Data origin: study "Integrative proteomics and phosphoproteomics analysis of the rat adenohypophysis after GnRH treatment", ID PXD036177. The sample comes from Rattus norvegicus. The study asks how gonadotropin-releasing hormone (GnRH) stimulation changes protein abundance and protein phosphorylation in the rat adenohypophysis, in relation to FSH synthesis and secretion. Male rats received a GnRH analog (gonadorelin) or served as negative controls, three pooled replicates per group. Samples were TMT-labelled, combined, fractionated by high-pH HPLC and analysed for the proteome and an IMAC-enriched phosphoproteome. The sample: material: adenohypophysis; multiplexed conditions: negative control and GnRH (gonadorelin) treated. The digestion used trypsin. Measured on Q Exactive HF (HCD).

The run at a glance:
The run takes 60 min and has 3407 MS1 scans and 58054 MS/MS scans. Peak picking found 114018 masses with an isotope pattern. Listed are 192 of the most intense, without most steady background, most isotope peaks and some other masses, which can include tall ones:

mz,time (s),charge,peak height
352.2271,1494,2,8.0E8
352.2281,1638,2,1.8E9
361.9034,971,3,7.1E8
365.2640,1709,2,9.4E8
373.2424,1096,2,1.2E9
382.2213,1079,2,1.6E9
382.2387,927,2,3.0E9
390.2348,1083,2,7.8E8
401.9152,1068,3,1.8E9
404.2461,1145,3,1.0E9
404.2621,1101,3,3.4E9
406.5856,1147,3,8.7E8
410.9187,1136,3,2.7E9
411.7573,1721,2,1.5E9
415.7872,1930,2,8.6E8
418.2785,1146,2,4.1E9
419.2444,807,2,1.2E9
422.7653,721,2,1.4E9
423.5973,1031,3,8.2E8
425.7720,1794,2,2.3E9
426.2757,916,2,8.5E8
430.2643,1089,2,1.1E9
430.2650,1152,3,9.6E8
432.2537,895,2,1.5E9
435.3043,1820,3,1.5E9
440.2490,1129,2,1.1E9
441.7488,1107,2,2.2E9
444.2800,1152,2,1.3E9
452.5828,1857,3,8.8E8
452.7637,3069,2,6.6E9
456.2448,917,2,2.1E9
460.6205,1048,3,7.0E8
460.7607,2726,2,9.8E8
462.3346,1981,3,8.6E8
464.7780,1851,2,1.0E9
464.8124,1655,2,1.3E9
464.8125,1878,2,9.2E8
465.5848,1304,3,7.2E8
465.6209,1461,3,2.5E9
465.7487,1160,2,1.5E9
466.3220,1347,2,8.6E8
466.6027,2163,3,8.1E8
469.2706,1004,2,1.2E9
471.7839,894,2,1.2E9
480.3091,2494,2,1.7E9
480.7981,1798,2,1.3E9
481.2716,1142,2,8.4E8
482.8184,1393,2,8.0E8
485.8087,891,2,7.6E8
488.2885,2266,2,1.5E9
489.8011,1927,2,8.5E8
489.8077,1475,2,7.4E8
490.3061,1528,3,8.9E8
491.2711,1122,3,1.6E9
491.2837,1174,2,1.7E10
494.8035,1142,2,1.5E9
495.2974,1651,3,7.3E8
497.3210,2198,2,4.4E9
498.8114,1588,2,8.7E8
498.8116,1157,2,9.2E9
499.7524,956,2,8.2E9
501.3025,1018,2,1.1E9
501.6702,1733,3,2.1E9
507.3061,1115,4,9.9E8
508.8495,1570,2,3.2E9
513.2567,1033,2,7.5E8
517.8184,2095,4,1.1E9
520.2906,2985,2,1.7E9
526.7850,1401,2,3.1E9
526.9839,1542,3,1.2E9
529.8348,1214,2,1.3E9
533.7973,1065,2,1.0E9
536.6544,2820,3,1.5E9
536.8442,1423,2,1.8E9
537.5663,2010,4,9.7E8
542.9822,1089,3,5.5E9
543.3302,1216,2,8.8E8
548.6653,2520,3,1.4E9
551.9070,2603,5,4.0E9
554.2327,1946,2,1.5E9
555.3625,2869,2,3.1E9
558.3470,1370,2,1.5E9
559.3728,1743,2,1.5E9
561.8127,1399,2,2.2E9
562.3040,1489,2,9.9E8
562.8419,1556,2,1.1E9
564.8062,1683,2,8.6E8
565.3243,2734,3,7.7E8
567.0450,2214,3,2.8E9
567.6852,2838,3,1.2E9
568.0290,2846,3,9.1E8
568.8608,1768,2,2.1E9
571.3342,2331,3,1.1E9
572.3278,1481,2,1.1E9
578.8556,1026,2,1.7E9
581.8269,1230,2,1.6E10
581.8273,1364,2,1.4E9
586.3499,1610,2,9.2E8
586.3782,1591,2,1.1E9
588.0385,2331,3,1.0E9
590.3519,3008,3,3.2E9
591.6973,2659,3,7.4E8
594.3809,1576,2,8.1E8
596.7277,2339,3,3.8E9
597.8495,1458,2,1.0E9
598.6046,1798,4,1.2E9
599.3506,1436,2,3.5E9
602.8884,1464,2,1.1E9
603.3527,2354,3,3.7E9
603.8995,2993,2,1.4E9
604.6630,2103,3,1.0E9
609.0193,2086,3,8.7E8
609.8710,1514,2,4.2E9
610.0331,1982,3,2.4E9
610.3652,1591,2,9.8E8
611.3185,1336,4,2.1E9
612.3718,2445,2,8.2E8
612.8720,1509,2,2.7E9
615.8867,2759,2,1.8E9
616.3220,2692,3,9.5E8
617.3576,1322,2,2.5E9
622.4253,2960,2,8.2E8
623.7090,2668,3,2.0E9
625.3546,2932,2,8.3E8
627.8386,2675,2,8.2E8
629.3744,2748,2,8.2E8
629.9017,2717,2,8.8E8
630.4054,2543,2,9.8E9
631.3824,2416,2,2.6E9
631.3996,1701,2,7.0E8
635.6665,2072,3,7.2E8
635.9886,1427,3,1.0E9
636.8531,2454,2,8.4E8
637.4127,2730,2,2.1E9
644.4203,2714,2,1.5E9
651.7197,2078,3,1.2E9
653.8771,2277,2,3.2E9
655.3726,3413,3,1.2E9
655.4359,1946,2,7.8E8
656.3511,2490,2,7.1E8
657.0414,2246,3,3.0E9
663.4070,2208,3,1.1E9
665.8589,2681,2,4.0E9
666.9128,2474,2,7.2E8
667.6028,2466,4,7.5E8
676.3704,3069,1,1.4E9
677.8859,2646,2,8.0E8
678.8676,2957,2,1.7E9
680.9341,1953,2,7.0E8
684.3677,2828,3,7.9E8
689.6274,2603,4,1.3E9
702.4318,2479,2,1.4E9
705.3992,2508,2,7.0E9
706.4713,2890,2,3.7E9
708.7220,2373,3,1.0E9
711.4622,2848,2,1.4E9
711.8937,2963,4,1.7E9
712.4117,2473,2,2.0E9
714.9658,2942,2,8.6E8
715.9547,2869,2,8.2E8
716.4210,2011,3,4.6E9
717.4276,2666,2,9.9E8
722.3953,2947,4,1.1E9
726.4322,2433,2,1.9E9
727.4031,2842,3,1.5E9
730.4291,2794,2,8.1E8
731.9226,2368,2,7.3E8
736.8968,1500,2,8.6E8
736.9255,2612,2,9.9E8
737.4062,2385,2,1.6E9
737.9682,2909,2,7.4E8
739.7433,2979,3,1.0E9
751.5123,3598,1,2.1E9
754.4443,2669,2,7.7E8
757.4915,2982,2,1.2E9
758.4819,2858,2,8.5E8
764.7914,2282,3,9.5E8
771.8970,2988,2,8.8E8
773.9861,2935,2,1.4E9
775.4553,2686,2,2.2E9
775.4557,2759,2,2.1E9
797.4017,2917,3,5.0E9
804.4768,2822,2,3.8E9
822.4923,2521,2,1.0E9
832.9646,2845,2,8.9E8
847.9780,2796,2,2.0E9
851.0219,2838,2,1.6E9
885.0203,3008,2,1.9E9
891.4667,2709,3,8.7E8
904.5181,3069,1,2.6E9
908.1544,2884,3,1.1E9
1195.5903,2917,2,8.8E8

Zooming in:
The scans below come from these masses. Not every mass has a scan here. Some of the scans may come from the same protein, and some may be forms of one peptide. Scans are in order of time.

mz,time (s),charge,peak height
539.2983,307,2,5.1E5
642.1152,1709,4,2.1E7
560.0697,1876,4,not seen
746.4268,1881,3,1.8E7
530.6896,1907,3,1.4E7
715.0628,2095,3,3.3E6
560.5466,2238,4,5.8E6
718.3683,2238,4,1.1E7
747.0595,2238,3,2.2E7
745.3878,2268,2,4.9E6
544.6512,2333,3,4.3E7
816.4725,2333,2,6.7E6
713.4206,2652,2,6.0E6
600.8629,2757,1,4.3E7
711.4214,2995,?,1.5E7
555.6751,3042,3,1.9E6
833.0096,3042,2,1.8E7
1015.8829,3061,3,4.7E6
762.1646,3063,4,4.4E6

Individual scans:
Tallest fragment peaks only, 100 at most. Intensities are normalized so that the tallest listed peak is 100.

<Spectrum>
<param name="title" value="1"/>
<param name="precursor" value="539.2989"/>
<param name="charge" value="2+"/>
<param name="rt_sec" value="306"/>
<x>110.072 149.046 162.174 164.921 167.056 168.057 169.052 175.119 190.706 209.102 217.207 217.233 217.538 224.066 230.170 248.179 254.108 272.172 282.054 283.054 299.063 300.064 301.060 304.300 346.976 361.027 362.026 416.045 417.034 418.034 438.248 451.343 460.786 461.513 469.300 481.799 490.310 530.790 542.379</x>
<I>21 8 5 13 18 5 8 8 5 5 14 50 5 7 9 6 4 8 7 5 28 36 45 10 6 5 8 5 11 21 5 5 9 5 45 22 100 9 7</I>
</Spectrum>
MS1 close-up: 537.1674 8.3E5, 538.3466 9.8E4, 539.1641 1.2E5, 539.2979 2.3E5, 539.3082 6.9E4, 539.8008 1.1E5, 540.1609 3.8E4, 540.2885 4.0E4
Ion assignments: none
Top hit: no peptide assigned

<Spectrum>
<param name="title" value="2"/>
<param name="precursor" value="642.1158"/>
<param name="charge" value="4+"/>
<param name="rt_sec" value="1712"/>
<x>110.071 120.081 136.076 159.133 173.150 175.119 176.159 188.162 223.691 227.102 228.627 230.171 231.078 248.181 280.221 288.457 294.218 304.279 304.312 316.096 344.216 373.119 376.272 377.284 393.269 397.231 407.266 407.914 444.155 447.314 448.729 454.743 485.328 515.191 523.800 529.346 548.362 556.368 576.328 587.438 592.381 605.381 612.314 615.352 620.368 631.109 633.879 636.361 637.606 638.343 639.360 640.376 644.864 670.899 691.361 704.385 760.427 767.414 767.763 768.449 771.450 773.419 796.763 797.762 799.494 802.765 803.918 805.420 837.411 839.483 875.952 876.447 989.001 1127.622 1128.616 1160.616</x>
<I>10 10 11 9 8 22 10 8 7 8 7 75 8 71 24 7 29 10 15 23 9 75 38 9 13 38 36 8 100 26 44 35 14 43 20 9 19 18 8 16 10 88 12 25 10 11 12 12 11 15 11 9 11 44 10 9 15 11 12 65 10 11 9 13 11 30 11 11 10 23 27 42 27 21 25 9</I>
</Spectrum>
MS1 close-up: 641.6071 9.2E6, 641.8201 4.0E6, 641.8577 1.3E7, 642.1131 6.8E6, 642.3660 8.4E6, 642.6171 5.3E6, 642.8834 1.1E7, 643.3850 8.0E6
Ion assignments: y1 = 175.119 | intact tag = 230.171 | b1++ = 294.218 | y4++ = 397.231 | b3++ = 407.266 | y5++ = 454.743 | b1 = 587.438 | y8++ = 612.314 | b8++ = 670.899 | y13++ = 875.952 | y13++ isotope = 876.447 | y15++ = 989.001
Top hit: [+229.1629]-K[+229.1629]PEPSTLEISDDK[+229.1629]C[+57.0215]TR selected as M+2
Confidence in the match: 30%
Alternatives: none of these (confidence 70%)

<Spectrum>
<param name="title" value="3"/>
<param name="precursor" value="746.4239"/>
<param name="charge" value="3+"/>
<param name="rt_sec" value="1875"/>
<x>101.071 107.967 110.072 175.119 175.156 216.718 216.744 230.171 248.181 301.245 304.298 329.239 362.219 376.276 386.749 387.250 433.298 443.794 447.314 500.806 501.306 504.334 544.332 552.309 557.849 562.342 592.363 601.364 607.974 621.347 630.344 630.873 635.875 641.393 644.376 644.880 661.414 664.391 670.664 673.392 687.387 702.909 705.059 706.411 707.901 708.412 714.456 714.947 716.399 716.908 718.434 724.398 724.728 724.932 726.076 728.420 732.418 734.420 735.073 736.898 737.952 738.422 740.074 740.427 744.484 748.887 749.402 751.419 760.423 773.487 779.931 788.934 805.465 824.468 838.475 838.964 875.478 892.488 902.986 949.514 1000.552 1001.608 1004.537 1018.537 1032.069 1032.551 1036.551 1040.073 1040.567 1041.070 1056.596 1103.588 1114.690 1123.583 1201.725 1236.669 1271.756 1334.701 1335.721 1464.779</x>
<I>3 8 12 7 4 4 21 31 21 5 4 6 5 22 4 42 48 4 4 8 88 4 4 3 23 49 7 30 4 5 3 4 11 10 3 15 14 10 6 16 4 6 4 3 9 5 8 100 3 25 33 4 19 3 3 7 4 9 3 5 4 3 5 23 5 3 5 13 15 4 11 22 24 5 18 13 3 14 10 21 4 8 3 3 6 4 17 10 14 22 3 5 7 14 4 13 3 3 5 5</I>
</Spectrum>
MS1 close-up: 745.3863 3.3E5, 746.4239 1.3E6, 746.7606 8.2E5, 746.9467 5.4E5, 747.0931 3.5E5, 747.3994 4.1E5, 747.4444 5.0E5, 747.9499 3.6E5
Ion assignments: intact tag = 230.171 | y1 = 376.276 | b3++ = 387.250 | y2 = 433.298 | b4++ = 443.794 | b5++ = 501.306 | y3-H2O = 544.332 | b6++ = 557.849 | y3 = 562.342 | b7-H2O++ = 592.363 | b7++ = 601.364 | b8-H2O++ = 635.875 | b8++ = 644.880 | y4 = 661.414 | b9-H2O++ = 664.391 | b9++ = 673.392 | b10-H2O++ = 707.901 | b10++ = 716.908 | y5 = 718.434 | p-H2O+++ = 740.427 | b11-H2O++ = 751.419 | b11++ = 760.423 | b3 = 773.487 | b12-H2O++ = 779.931 | b12++ = 788.934 | y6 = 805.465 | b13++ = 838.475 | y7-NH3 = 875.478 | y7 = 892.488 | b14++ = 902.986 | y8 = 949.514 | b5 = 1001.608 | y9-H2O = 1018.537 | y9 = 1036.551 | b6 = 1114.690 | y10 = 1123.583 | b7 = 1201.725 | y11 = 1236.669 | y13 = 1464.779
Top hit: [+229.1629]-K[+229.1629]ADIDLSSGSSGVEGK[+229.1629]
Confidence in the match: 99%

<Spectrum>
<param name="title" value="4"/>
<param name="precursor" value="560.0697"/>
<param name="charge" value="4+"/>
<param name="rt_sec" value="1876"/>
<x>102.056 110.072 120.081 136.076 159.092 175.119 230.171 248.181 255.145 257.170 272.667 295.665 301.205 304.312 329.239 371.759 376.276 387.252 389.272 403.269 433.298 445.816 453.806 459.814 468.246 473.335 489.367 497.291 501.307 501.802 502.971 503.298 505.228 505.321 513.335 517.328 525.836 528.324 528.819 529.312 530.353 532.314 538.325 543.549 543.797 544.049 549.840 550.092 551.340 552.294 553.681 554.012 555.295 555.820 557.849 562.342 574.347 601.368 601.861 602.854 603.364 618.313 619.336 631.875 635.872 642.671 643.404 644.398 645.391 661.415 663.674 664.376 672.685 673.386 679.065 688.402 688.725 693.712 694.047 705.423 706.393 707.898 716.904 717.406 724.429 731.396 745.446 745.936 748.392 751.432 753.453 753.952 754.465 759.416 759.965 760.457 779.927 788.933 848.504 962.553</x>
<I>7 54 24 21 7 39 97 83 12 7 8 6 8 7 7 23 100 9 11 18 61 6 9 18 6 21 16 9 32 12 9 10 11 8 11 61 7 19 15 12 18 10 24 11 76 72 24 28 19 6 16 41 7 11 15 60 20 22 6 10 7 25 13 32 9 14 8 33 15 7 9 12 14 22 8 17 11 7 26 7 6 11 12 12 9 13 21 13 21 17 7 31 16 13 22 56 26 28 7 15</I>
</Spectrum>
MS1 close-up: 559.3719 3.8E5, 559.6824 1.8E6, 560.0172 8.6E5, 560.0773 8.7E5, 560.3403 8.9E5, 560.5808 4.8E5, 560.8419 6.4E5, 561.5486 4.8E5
The same neutral mass as scan 3, in a different charge state and at about the same time. Recurring here: that scan's b7++, b9++, b10++, b12++, y1, y2, y3 and y4.
Ion assignments: E immonium = 102.056 | intact tag = 230.171 | y3-H2O++ = 272.667 | y1 = 376.276 | b3++ = 387.252 | y2 = 433.298 | b5++ = 501.307 | p-NH3++++ = 555.820 | b6++ = 557.849 | y3 = 562.342 | b7++ = 601.368 | b8-H2O++ = 635.872 | y4-H2O = 643.404 | y4 = 661.415 | b9++ = 673.386 | b10-H2O++ = 707.898 | b10++ = 716.904 | b10++ isotope = 717.406 | b12-H2O++ = 779.927 | b12++ = 788.933
Top hit: [+229.1629]-K[+229.1629]ADIDLSSGSSGVEGK[+229.1629]
Confidence in the match: 99%

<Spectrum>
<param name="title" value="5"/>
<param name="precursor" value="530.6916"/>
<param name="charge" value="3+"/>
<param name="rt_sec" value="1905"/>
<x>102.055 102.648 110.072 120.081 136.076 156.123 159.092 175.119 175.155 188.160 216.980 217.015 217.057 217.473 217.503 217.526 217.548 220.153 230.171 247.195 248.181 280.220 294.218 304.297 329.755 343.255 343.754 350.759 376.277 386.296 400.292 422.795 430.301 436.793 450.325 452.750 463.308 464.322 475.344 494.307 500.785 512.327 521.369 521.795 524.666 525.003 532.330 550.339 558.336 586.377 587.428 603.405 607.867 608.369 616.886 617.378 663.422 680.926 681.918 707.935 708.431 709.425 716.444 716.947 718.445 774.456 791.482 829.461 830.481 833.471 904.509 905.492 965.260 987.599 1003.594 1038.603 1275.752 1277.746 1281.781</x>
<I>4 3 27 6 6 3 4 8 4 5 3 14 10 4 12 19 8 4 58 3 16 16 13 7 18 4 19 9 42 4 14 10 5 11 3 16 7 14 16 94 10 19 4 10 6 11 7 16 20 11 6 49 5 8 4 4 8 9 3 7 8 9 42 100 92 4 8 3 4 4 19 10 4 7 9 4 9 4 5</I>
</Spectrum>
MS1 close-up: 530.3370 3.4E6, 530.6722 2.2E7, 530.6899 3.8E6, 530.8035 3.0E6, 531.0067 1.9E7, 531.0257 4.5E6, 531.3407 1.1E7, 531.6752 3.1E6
Ion assignments: intact tag = 230.171 | b1++ = 294.218 | b2++ = 350.759 | y1 = 376.277 | b3++ = 400.292 | y2 = 463.308 | b4++ = 464.322 | y3-H2O = 532.330 | y3 = 550.339 | b1 = 587.428 | y4 = 663.422 | y5-NH3 = 774.456 | y5 = 791.482
Top hit: [+229.1629]-K[+229.1629]LVQLSSK[+229.1629]
Confidence in the match: 90%

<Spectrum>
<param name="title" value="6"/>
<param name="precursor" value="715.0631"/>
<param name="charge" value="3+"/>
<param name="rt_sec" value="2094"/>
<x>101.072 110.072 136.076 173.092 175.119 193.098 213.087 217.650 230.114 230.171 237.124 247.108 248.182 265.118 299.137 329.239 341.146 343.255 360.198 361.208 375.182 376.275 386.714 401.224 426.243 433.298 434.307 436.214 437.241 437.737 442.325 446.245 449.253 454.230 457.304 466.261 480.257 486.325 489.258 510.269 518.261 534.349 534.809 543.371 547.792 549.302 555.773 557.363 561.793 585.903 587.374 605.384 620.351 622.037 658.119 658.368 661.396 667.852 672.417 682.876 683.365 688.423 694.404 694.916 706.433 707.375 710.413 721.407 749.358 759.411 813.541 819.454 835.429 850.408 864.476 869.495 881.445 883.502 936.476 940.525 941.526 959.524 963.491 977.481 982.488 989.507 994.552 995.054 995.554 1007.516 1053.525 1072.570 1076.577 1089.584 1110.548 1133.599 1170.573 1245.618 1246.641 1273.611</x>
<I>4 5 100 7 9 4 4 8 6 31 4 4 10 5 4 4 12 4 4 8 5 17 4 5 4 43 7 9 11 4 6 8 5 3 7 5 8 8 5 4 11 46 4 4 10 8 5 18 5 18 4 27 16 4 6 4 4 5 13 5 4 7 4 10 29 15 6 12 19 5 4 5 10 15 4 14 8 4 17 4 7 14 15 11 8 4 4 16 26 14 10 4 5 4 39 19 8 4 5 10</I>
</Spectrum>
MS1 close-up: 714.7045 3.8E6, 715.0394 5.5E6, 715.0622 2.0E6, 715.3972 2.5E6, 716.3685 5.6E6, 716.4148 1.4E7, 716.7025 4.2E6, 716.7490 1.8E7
Ion assignments: a2 = 101.072 | Y immonium = 136.076 | y1 = 175.119 | intact tag = 230.171 | int. PDQ = 341.146 | y3 = 360.198 | y6++ = 375.182 | b7++ = 449.253 | int. PDQI = 454.230 | int. GAK[+229.1629] = 486.325 | b4 = 557.363 | y6 = 749.358 | b14-NH3++ = 819.454 | y7 = 850.408 | y8 = 963.491 | y9 = 1076.577 | y10 = 1133.599
Top hit: AGAK[+229.1629]PDQIGIITPYEGQR
Confidence in the match: 90%

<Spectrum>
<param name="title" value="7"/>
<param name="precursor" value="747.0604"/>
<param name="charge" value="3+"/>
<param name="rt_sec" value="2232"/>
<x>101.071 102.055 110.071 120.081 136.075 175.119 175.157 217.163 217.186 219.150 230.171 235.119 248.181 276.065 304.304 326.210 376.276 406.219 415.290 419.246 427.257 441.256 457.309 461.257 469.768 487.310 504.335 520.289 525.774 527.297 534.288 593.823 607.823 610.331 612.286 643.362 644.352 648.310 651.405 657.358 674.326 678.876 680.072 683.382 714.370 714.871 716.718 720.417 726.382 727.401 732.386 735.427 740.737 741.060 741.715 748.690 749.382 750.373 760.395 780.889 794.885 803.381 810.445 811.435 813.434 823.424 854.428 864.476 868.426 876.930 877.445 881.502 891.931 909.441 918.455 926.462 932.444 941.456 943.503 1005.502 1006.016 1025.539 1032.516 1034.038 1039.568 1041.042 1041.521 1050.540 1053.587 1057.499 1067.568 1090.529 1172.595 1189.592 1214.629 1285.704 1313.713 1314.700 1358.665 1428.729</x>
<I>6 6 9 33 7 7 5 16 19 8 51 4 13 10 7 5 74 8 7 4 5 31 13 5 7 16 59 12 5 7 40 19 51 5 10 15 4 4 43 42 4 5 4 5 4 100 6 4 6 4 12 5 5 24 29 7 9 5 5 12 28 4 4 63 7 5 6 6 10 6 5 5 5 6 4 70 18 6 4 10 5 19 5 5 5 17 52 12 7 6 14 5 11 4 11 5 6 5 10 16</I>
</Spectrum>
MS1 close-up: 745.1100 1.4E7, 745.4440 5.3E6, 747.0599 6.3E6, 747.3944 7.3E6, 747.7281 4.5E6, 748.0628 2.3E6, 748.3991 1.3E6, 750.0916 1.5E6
Ion assignments: Q immonium = 101.071 | E immonium = 102.055 | F immonium = 120.081 | intact tag = 230.171 | int. DC[+57.0215] = 276.065 | b4++ = 326.210 | y1 = 376.276 | y4++ = 406.219 | b6++ = 441.256 | b2 = 457.309 | b7-NH3++ = 461.257 | b7++ = 469.768 | y2-NH3 = 487.310 | y2 = 504.335 | b8-NH3++ = 525.774 | b8++ = 534.288 | b9++ = 607.823 | b4 = 651.405 | b10++ = 657.358 | b11++ = 714.871 | b5-NH3 = 735.427 | p-H2O+++ = 741.060 | b12++ = 794.885 | y4 = 811.435 | b6-NH3 = 864.476 | b13++ = 868.426 | b6 = 881.502 | y13++ = 891.931 | y5-NH3 = 909.441 | y5 = 926.462 | b14++ = 932.444 | y6 = 1025.539 | a8 = 1039.568 | b8-NH3 = 1050.540 | b8 = 1067.568 | y7 = 1172.595 | b9 = 1214.629 | a10 = 1285.704 | b10 = 1313.713 | y9 = 1358.665 | b11 = 1428.729
Top hit: [+229.1629]-ARPPTEGEFVDC[+57.0215]FQK[+229.1629]
Confidence in the match: 99%

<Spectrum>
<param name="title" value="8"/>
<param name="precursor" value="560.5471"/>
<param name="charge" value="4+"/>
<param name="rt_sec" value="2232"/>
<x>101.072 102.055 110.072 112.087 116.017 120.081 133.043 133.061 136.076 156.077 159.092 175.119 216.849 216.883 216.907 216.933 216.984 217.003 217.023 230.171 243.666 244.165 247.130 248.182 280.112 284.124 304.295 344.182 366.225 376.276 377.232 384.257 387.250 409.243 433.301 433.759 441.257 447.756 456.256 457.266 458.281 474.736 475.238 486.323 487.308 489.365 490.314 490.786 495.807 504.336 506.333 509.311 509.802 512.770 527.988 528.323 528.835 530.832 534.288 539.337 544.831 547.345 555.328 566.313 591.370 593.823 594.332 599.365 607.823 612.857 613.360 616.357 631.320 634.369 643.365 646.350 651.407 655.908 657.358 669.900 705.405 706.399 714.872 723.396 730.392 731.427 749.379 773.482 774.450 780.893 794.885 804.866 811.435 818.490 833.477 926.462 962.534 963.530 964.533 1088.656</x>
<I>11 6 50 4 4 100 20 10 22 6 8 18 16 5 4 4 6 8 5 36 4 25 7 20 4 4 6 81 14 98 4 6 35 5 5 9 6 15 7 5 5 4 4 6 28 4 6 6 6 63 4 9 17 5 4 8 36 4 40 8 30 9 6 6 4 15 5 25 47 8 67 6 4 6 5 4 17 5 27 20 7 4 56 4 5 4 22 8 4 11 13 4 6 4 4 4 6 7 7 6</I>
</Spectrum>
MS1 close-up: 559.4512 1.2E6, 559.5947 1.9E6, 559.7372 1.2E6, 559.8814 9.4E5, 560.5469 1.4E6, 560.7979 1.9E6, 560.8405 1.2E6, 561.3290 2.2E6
Same neutral mass as scan 7, at another charge and at about the same time. Shared peaks include scan 7's b9++, b10++, b11++, b12++, y1, y2, y4 and y5.
Ion assignments: Q immonium = 101.072 | E immonium = 102.055 | R-NH3 immonium = 112.087 | F immonium = 120.081 | C(cam) immonium = 133.043 | intact tag = 230.171 | y1 = 376.276 | b6++ = 441.257 | y2-H2O = 486.323 | y2-NH3 = 487.308 | y2 = 504.336 | b8++ = 534.288 | b9++ = 607.823 | b10++ = 657.358 | b11++ = 714.872 | b12++ = 794.885 | y4 = 811.435 | y5 = 926.462
Top hit: [+229.1629]-ARPPTEGEFVDC[+57.0215]FQK[+229.1629]
Confidence in the match: 99%

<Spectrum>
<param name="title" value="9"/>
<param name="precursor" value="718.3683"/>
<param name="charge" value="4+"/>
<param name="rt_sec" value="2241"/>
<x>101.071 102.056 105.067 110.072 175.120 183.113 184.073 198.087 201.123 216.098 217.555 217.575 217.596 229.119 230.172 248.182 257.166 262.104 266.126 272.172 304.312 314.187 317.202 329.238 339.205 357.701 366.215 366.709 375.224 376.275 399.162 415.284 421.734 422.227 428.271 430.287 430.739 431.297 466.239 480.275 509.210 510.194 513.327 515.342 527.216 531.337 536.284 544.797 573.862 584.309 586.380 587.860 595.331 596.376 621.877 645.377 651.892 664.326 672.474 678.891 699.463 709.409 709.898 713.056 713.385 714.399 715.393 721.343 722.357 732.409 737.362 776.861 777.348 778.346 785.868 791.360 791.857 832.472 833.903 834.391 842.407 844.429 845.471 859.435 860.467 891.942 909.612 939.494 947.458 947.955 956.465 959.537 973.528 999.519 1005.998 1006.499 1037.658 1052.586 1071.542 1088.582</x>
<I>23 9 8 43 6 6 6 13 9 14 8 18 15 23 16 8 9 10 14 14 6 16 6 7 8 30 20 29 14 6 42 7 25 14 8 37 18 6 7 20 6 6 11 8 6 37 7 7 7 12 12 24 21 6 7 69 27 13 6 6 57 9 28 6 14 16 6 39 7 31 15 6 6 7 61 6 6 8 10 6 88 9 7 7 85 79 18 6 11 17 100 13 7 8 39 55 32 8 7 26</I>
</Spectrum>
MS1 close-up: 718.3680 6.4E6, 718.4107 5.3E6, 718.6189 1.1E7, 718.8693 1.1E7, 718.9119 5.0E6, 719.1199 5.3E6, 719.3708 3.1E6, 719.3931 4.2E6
Ion assignments: Q immonium = 101.071 | E immonium = 102.056 | H immonium = 110.072 | y1 = 175.120 | int. TN-H2O = 198.087 | int. VE-CO = 201.123 | int. TN = 216.098 | int. VE = 229.119 | intact tag = 230.172 | y2 = 272.172 | b1 = 317.202 | y3 = 428.271 | b2 = 430.287 | b3-H2O = 513.327 | b3 = 531.337 | y10++ = 584.309 | b4 = 645.377 | y11++ = 664.326 | b5-H2O = 714.399 | b5-NH3 = 715.393 | y12++ = 721.343 | b5 = 732.409 | y13-H2O++ = 776.861 | y13-NH3++ = 777.348 | y13++ = 785.868 | a6 = 832.472 | y14-NH3++ = 833.903 | y14++ = 842.407 | b6 = 860.467 | y15++ = 891.942 | y16-H2O++ = 947.458 | y16-NH3++ = 947.955 | y16++ = 956.465 | b7 = 959.537 | y8 = 973.528 | y17++ = 1005.998 | y17++ isotope = 1006.499 | b8-NH3 = 1071.542 | b8 = 1088.582
Top hit: [+229.1629]-SITNSQVEVLENC[+57.0215]GHSVVMERPR
Confidence in the match: 99%

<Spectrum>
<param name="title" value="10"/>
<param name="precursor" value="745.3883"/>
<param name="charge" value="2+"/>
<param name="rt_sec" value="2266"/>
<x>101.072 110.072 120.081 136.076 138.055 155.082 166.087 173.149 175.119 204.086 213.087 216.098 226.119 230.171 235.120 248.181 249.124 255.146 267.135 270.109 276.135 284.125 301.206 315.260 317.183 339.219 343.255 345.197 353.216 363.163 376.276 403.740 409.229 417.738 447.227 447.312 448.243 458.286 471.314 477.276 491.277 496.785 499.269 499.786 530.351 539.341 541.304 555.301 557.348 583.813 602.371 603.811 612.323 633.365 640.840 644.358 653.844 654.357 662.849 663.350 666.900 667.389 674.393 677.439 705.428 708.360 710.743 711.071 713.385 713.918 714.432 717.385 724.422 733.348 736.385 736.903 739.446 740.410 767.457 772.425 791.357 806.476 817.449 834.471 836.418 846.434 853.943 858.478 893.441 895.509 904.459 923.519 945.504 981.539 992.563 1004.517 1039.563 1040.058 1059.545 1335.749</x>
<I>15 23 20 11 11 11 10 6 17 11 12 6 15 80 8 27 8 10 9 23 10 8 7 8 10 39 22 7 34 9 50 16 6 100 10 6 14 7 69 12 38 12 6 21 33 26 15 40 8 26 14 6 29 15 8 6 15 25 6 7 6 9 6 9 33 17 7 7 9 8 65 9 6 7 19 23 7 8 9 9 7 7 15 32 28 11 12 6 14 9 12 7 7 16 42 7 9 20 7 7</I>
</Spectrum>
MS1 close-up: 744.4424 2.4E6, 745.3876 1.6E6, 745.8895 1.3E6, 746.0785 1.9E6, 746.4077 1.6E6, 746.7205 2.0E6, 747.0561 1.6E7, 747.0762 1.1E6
Ion assignments: Q immonium = 101.072 | H immonium = 110.072 | F immonium = 120.081 | y1 = 166.087 | int. GGT = 216.098 | intact tag = 230.171 | y2-H2O = 249.124 | y2 = 267.135 | a1 = 315.260 | b1 = 343.255 | y4-H2O = 363.163 | b5-NH3++ = 409.229 | b5++ = 417.738 | b2 = 471.314 | b6++ = 491.277 | b7++ = 555.301 | b8++ = 583.813 | b9-NH3++ = 603.811 | b9++ = 612.323 | b10-H2O++ = 653.844 | b10++ = 662.849 | b10++ isotope = 663.350 | b4 = 705.428 | p-H2O++ = 736.385 | a5 = 806.476 | b5-NH3 = 817.449 | b5 = 834.471 | b6 = 981.539
Top hit: [+229.1629]-LQPHEFQGGTF
Confidence in the match: 99%

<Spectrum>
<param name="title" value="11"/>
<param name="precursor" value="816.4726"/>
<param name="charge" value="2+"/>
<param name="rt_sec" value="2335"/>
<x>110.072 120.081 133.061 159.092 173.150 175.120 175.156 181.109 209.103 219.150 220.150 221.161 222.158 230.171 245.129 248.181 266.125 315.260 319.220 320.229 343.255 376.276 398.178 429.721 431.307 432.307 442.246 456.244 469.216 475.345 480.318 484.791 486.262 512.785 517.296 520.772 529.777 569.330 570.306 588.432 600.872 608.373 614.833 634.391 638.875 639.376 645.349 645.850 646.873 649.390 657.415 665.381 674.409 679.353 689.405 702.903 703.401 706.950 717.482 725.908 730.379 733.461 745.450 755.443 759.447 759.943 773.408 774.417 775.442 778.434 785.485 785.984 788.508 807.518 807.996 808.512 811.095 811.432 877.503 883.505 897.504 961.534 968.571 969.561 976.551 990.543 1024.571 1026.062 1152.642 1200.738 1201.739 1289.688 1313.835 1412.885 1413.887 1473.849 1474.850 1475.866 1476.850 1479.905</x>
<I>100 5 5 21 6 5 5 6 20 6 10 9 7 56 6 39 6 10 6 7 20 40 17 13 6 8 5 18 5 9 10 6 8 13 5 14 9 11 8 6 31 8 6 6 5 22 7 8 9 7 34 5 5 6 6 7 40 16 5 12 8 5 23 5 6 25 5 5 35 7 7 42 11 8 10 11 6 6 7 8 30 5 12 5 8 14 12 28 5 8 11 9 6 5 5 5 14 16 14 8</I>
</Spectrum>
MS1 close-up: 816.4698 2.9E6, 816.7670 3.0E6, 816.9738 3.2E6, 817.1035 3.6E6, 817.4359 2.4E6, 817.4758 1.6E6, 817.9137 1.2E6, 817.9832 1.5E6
Ion assignments: H immonium = 110.072 | F immonium = 120.081 | intact tag = 230.171 | a1 = 315.260 | b1 = 343.255 | y1 = 376.276 | b2 = 480.318 | y6++ = 512.785 | b3 = 608.373 | y8++ = 645.349 | y8++ isotope = 645.850 | y3 = 649.390 | b4 = 755.443 | y4 = 778.434 | y5 = 877.503 | y6 = 1024.571 | y8 = 1289.688
Top hit: [+229.1629]-IHQFVEC[+57.0215]LK[+229.1629]
Confidence in the match: 99%

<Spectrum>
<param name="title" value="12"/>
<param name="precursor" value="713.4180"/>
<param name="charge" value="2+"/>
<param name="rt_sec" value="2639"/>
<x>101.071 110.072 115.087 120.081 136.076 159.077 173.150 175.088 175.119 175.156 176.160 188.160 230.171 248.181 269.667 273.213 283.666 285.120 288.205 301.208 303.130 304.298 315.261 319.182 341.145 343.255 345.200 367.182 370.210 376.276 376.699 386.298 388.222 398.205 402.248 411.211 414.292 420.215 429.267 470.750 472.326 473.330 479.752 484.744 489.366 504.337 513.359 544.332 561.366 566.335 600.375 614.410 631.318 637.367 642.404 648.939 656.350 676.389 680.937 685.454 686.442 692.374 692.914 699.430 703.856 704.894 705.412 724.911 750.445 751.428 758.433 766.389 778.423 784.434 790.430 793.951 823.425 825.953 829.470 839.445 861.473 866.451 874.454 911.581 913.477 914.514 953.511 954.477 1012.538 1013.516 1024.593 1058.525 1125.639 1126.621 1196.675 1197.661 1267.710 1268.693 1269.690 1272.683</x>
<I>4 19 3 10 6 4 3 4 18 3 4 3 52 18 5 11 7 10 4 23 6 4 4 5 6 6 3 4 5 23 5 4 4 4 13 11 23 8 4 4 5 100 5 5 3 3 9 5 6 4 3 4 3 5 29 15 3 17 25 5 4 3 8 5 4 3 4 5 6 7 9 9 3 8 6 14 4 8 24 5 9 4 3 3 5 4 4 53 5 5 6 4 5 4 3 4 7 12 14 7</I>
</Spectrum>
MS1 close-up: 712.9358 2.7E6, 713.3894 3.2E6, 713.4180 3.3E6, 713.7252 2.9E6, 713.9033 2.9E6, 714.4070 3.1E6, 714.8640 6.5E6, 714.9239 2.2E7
Ion assignments: y1 = 175.119 | intact tag = 230.171 | a1 = 273.213 | y2 = 288.205 | b1 = 301.208 | a2 = 386.298 | y3 = 402.248 | b2 = 414.292 | b3 = 513.359 | a4 = 614.410 | b4 = 642.404 | b5 = 699.430 | y7 = 784.434 | y8 = 913.477 | y9 = 1012.538 | b8 = 1024.593 | y10 = 1125.639
Top hit: [+229.1629]-ALVEGPLN[+0.9840]NLR
Confidence in the match: 98%

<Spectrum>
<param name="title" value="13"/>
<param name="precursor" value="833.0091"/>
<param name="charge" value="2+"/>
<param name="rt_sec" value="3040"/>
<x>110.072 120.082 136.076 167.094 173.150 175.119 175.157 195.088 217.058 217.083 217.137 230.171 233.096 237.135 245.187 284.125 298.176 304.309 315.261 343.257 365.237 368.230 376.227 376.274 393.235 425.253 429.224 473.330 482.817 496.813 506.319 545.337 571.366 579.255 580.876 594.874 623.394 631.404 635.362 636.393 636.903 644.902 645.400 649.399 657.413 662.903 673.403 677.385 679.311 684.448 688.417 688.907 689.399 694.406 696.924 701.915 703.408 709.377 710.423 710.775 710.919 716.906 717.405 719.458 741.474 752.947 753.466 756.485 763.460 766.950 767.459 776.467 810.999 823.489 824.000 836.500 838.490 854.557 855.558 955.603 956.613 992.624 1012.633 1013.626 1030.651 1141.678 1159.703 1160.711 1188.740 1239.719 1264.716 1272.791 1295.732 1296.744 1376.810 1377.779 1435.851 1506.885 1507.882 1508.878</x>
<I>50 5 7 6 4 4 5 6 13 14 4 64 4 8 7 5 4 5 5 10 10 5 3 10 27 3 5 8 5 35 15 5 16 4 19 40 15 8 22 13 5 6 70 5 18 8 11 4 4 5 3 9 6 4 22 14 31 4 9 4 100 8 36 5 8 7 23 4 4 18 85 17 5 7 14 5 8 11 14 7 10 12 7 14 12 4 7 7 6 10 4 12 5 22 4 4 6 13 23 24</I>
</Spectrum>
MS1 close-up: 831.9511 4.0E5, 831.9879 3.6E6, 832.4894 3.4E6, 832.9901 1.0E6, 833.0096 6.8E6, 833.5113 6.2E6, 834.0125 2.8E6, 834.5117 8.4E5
Ion assignments: Y immonium = 136.076 | intact tag = 230.171 | y2 = 245.187 | int. PVT = 298.176 | a1 = 365.237 | y3 = 376.227 | b1 = 393.235 | b2 = 506.319 | b5++ = 545.337 | b6++ = 594.874 | b3 = 635.362 | b7-H2O++ = 636.393 | y9++ = 636.903 | b7++ = 645.400 | y6 = 673.403 | b8-H2O++ = 701.915 | b8++ = 710.919 | b9++ = 767.459 | p-H2O++ = 824.000 | b4 = 992.624 | y7-H2O = 1012.633 | y7-NH3 = 1013.626 | y7 = 1030.651 | y8-H2O = 1141.678 | y8 = 1159.703 | y8 isotope = 1160.711 | b6 = 1188.740 | y9 = 1272.791
Top hit: [+229.1629]-YLEK[+229.1629]PVTMLL
Confidence in the match: 99%

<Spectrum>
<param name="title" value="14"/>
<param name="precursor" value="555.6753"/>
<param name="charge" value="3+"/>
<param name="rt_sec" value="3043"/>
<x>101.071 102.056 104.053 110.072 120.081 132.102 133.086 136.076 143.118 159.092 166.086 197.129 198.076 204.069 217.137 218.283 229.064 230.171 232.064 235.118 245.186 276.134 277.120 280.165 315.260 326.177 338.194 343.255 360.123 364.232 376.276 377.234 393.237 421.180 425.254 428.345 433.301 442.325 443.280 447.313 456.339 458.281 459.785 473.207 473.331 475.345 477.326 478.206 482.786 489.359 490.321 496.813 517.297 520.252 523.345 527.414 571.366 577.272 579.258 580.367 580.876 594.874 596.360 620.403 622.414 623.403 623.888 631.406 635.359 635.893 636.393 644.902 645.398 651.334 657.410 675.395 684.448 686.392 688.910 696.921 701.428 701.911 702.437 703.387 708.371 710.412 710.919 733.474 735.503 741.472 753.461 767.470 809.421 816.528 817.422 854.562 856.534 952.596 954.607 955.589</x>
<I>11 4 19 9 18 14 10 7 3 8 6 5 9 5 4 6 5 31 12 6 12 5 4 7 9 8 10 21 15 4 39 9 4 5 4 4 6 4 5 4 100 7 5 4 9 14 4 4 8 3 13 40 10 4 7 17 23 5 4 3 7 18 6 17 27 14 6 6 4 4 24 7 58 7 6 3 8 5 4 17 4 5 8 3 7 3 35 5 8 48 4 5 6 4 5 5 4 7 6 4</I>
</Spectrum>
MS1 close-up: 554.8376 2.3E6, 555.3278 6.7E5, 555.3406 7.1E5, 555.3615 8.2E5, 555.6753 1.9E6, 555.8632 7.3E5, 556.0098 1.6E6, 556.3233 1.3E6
The same neutral mass as scan 13, in a different charge state and at about the same time. The peaks in common include that scan's b1, b3, b6++, b7++, b8++ and y2.
Ion assignments: E immonium = 102.056 | M immonium = 104.053 | y1 = 132.102 | Y immonium = 136.076 | intact tag = 230.171 | y2 = 245.186 | b1 = 393.237 | b4++ = 496.813 | b6++ = 594.874 | b3 = 635.359 | b7-H2O++ = 636.393 | b7++ = 645.398 | b8-H2O++ = 701.911 | b8++ = 710.919
Top hit: [+229.1629]-YLEK[+229.1629]PVTMLL
Confidence in the match: 99%

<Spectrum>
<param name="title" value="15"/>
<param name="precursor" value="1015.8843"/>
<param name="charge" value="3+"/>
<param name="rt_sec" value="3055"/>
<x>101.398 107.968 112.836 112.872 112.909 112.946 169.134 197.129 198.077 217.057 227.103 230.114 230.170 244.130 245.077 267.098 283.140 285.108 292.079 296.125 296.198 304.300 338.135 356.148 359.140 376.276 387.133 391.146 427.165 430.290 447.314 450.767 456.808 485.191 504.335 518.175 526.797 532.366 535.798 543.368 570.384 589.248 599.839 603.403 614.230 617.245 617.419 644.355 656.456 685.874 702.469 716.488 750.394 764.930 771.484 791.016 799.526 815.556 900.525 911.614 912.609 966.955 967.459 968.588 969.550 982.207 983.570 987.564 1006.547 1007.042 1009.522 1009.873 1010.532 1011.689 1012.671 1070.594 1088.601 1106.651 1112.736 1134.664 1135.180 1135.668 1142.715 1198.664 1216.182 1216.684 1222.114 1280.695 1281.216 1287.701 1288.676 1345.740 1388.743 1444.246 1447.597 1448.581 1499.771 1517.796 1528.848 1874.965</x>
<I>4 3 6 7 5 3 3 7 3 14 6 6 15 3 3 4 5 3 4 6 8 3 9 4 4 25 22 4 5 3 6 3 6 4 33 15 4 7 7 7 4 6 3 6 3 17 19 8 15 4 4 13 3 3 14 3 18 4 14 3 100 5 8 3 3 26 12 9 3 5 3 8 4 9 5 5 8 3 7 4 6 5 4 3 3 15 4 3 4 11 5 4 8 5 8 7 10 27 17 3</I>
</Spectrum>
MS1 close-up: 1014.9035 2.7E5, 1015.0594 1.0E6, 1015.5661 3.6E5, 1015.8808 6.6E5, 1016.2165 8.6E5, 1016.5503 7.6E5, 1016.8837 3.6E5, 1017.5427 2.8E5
Ion assignments: int. VP-CO = 169.134 | int. VP = 197.129 | int. EP = 227.103 | int. TQ = 230.114 | intact tag = 230.170 | int. DE = 245.077 | int. C[+57.0215]M = 292.079 | int. VPV = 296.198 | int. EPE-H2O = 338.135 | int. EPE = 356.148 | y1 = 376.276 | int. PEC[+57.0215] = 387.133 | int. C[+57.0215]MV = 391.146 | b2 = 430.290 | y2 = 447.314 | y7++ = 456.808 | y3 = 504.335 | int. PEC[+57.0215]M = 518.175 | b3 = 543.368 | int. PEC[+57.0215]MV = 617.245 | y4 = 617.419 | b4 = 656.456 | y5 = 716.488 | y12++ = 764.930 | b5 = 771.484 | y6 = 815.556 | b6 = 900.525 | y7 = 912.609 | b7-H2O = 969.550 | b7 = 987.564 | p-H2O+++ = 1009.873 | y8 = 1011.689 | b8-H2O = 1070.594 | b8 = 1088.601 | y9 = 1142.715 | b9-H2O = 1198.664 | b10 = 1287.701 | b11 = 1388.743 | b12-H2O = 1499.771 | b12 = 1517.796 | y12 = 1528.848
Top hit: [+229.1629]-SILIDESTQATEPEC[+57.0215]MVPVVLGAK[+229.1629]
Confidence in the match: 99%

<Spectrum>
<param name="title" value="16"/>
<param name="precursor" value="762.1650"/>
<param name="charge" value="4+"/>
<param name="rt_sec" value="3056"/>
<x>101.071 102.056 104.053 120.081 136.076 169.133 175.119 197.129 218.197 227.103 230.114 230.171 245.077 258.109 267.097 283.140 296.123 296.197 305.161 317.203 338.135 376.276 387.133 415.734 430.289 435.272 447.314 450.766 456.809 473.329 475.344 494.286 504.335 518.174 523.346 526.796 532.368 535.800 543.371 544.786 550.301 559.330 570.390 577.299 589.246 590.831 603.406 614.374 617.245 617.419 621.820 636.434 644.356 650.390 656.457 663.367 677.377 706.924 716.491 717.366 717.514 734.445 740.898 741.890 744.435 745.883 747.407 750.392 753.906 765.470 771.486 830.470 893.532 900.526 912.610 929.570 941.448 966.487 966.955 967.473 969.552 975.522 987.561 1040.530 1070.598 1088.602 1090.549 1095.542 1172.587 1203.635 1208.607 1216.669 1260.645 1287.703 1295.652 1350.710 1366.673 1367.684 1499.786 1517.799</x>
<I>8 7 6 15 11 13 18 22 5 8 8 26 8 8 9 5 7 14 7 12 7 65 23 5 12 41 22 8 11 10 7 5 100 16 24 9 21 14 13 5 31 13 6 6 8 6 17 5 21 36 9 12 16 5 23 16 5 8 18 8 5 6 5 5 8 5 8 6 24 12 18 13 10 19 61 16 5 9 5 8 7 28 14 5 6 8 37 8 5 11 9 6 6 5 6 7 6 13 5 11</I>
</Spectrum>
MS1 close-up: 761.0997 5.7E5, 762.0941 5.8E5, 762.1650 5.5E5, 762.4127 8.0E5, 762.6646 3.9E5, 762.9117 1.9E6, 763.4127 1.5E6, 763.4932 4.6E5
Same neutral mass as scan 15, in a different charge state and at about the same time. The peaks in common include that scan's b12, y1, y2, y3, y4, y5, y7 and y7++.
Ion assignments: Q immonium = 101.071 | E immonium = 102.056 | M immonium = 104.053 | intact tag = 230.171 | int. VPV = 296.197 | b1 = 317.203 | y1 = 376.276 | int. PEC[+57.0215] = 387.133 | b2 = 430.289 | y2 = 447.314 | y7++ = 456.809 | y3 = 504.335 | int. PEC[+57.0215]M = 518.174 | b3 = 543.371 | int. PEC[+57.0215]MV = 617.245 | y4 = 617.419 | b4 = 656.457 | y5 = 716.491 | b5 = 771.486 | b6 = 900.526 | y7 = 912.610 | b7-H2O = 969.552 | b7 = 987.561 | b8-H2O = 1070.598 | b8 = 1088.602 | b9 = 1216.669 | b10 = 1287.703 | b12-H2O = 1499.786 | b12 = 1517.799
Top hit: [+229.1629]-SILIDESTQATEPEC[+57.0215]MVPVVLGAK[+229.1629]
Confidence in the match: 99%

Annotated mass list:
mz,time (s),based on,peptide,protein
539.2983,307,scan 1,not assigned,-
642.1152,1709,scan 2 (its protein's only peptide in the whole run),[+229.1629]-K[+229.1629]PEPSTLEISDDK[+229.1629]C[+57.0215]TR selected as M+2 (only a guess),"Otud4, if the peptide is right (rests on one peptide)"
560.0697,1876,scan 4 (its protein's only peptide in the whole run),[+229.1629]-K[+229.1629]ADIDLSSGSSGVEGK[+229.1629],Otud4 (rests on one peptide)
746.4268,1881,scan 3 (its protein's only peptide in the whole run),[+229.1629]-K[+229.1629]ADIDLSSGSSGVEGK[+229.1629],Otud4 (rests on one peptide)
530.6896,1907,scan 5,[+229.1629]-K[+229.1629]LVQLSSK[+229.1629],Epidermal growth factor receptor kinase substrate 8-like protein 2 (A6HXU8)
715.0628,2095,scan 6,AGAK[+229.1629]PDQIGIITPYEGQR,Upf1
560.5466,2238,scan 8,[+229.1629]-ARPPTEGEFVDC[+57.0215]FQK[+229.1629],Epidermal growth factor receptor kinase substrate 8-like protein 2 (A6HXU8)
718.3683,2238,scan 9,[+229.1629]-SITNSQVEVLENC[+57.0215]GHSVVMERPR,Abhd6
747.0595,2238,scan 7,[+229.1629]-ARPPTEGEFVDC[+57.0215]FQK[+229.1629],Epidermal growth factor receptor kinase substrate 8-like protein 2 (A6HXU8)
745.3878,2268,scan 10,[+229.1629]-LQPHEFQGGTF,Dlat
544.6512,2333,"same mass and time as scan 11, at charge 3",[+229.1629]-IHQFVEC[+57.0215]LK[+229.1629],Abhd6
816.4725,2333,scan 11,[+229.1629]-IHQFVEC[+57.0215]LK[+229.1629],Abhd6
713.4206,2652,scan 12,[+229.1629]-ALVEGPLN[+0.9840]NLR,Upf1
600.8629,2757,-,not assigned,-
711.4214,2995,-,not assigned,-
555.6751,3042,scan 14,[+229.1629]-YLEK[+229.1629]PVTMLL,Dlat
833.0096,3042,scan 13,[+229.1629]-YLEK[+229.1629]PVTMLL,Dlat
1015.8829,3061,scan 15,[+229.1629]-SILIDESTQATEPEC[+57.0215]MVPVVLGAK[+229.1629],Upf1
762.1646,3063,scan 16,[+229.1629]-SILIDESTQATEPEC[+57.0215]MVPVVLGAK[+229.1629],Upf1

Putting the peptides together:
- Scans 5, 7 and 8: 2 peptides of Epidermal growth factor receptor kinase substrate 8-like protein 2 (Eps8l2_predicted, A6HXU8). These scans cover residues 77-84 and 309-323 of its 743 residues.
- Scans 6, 12, 15 and 16: 3 peptides of Regulator of nonsense transcripts 1 (Upf1, A0A0U1RS25). These scans cover residues 638-661, 789-806 and 903-913 of its 1124 residues.
- Scans 9 and 11: 2 peptides of Monoacylglycerol lipase ABHD6 (Abhd6, Q5XI64). These scans cover residues 128-136 and 292-314 of its 337 residues.
- Scans 10, 13 and 14: 2 peptides of Dihydrolipoyllysine-residue acetyltransferase component of pyruvate dehydrogenase complex, mitochondrial (Dlat, P08461). These scans cover residues 538-548 and 623-632 of its 632 residues.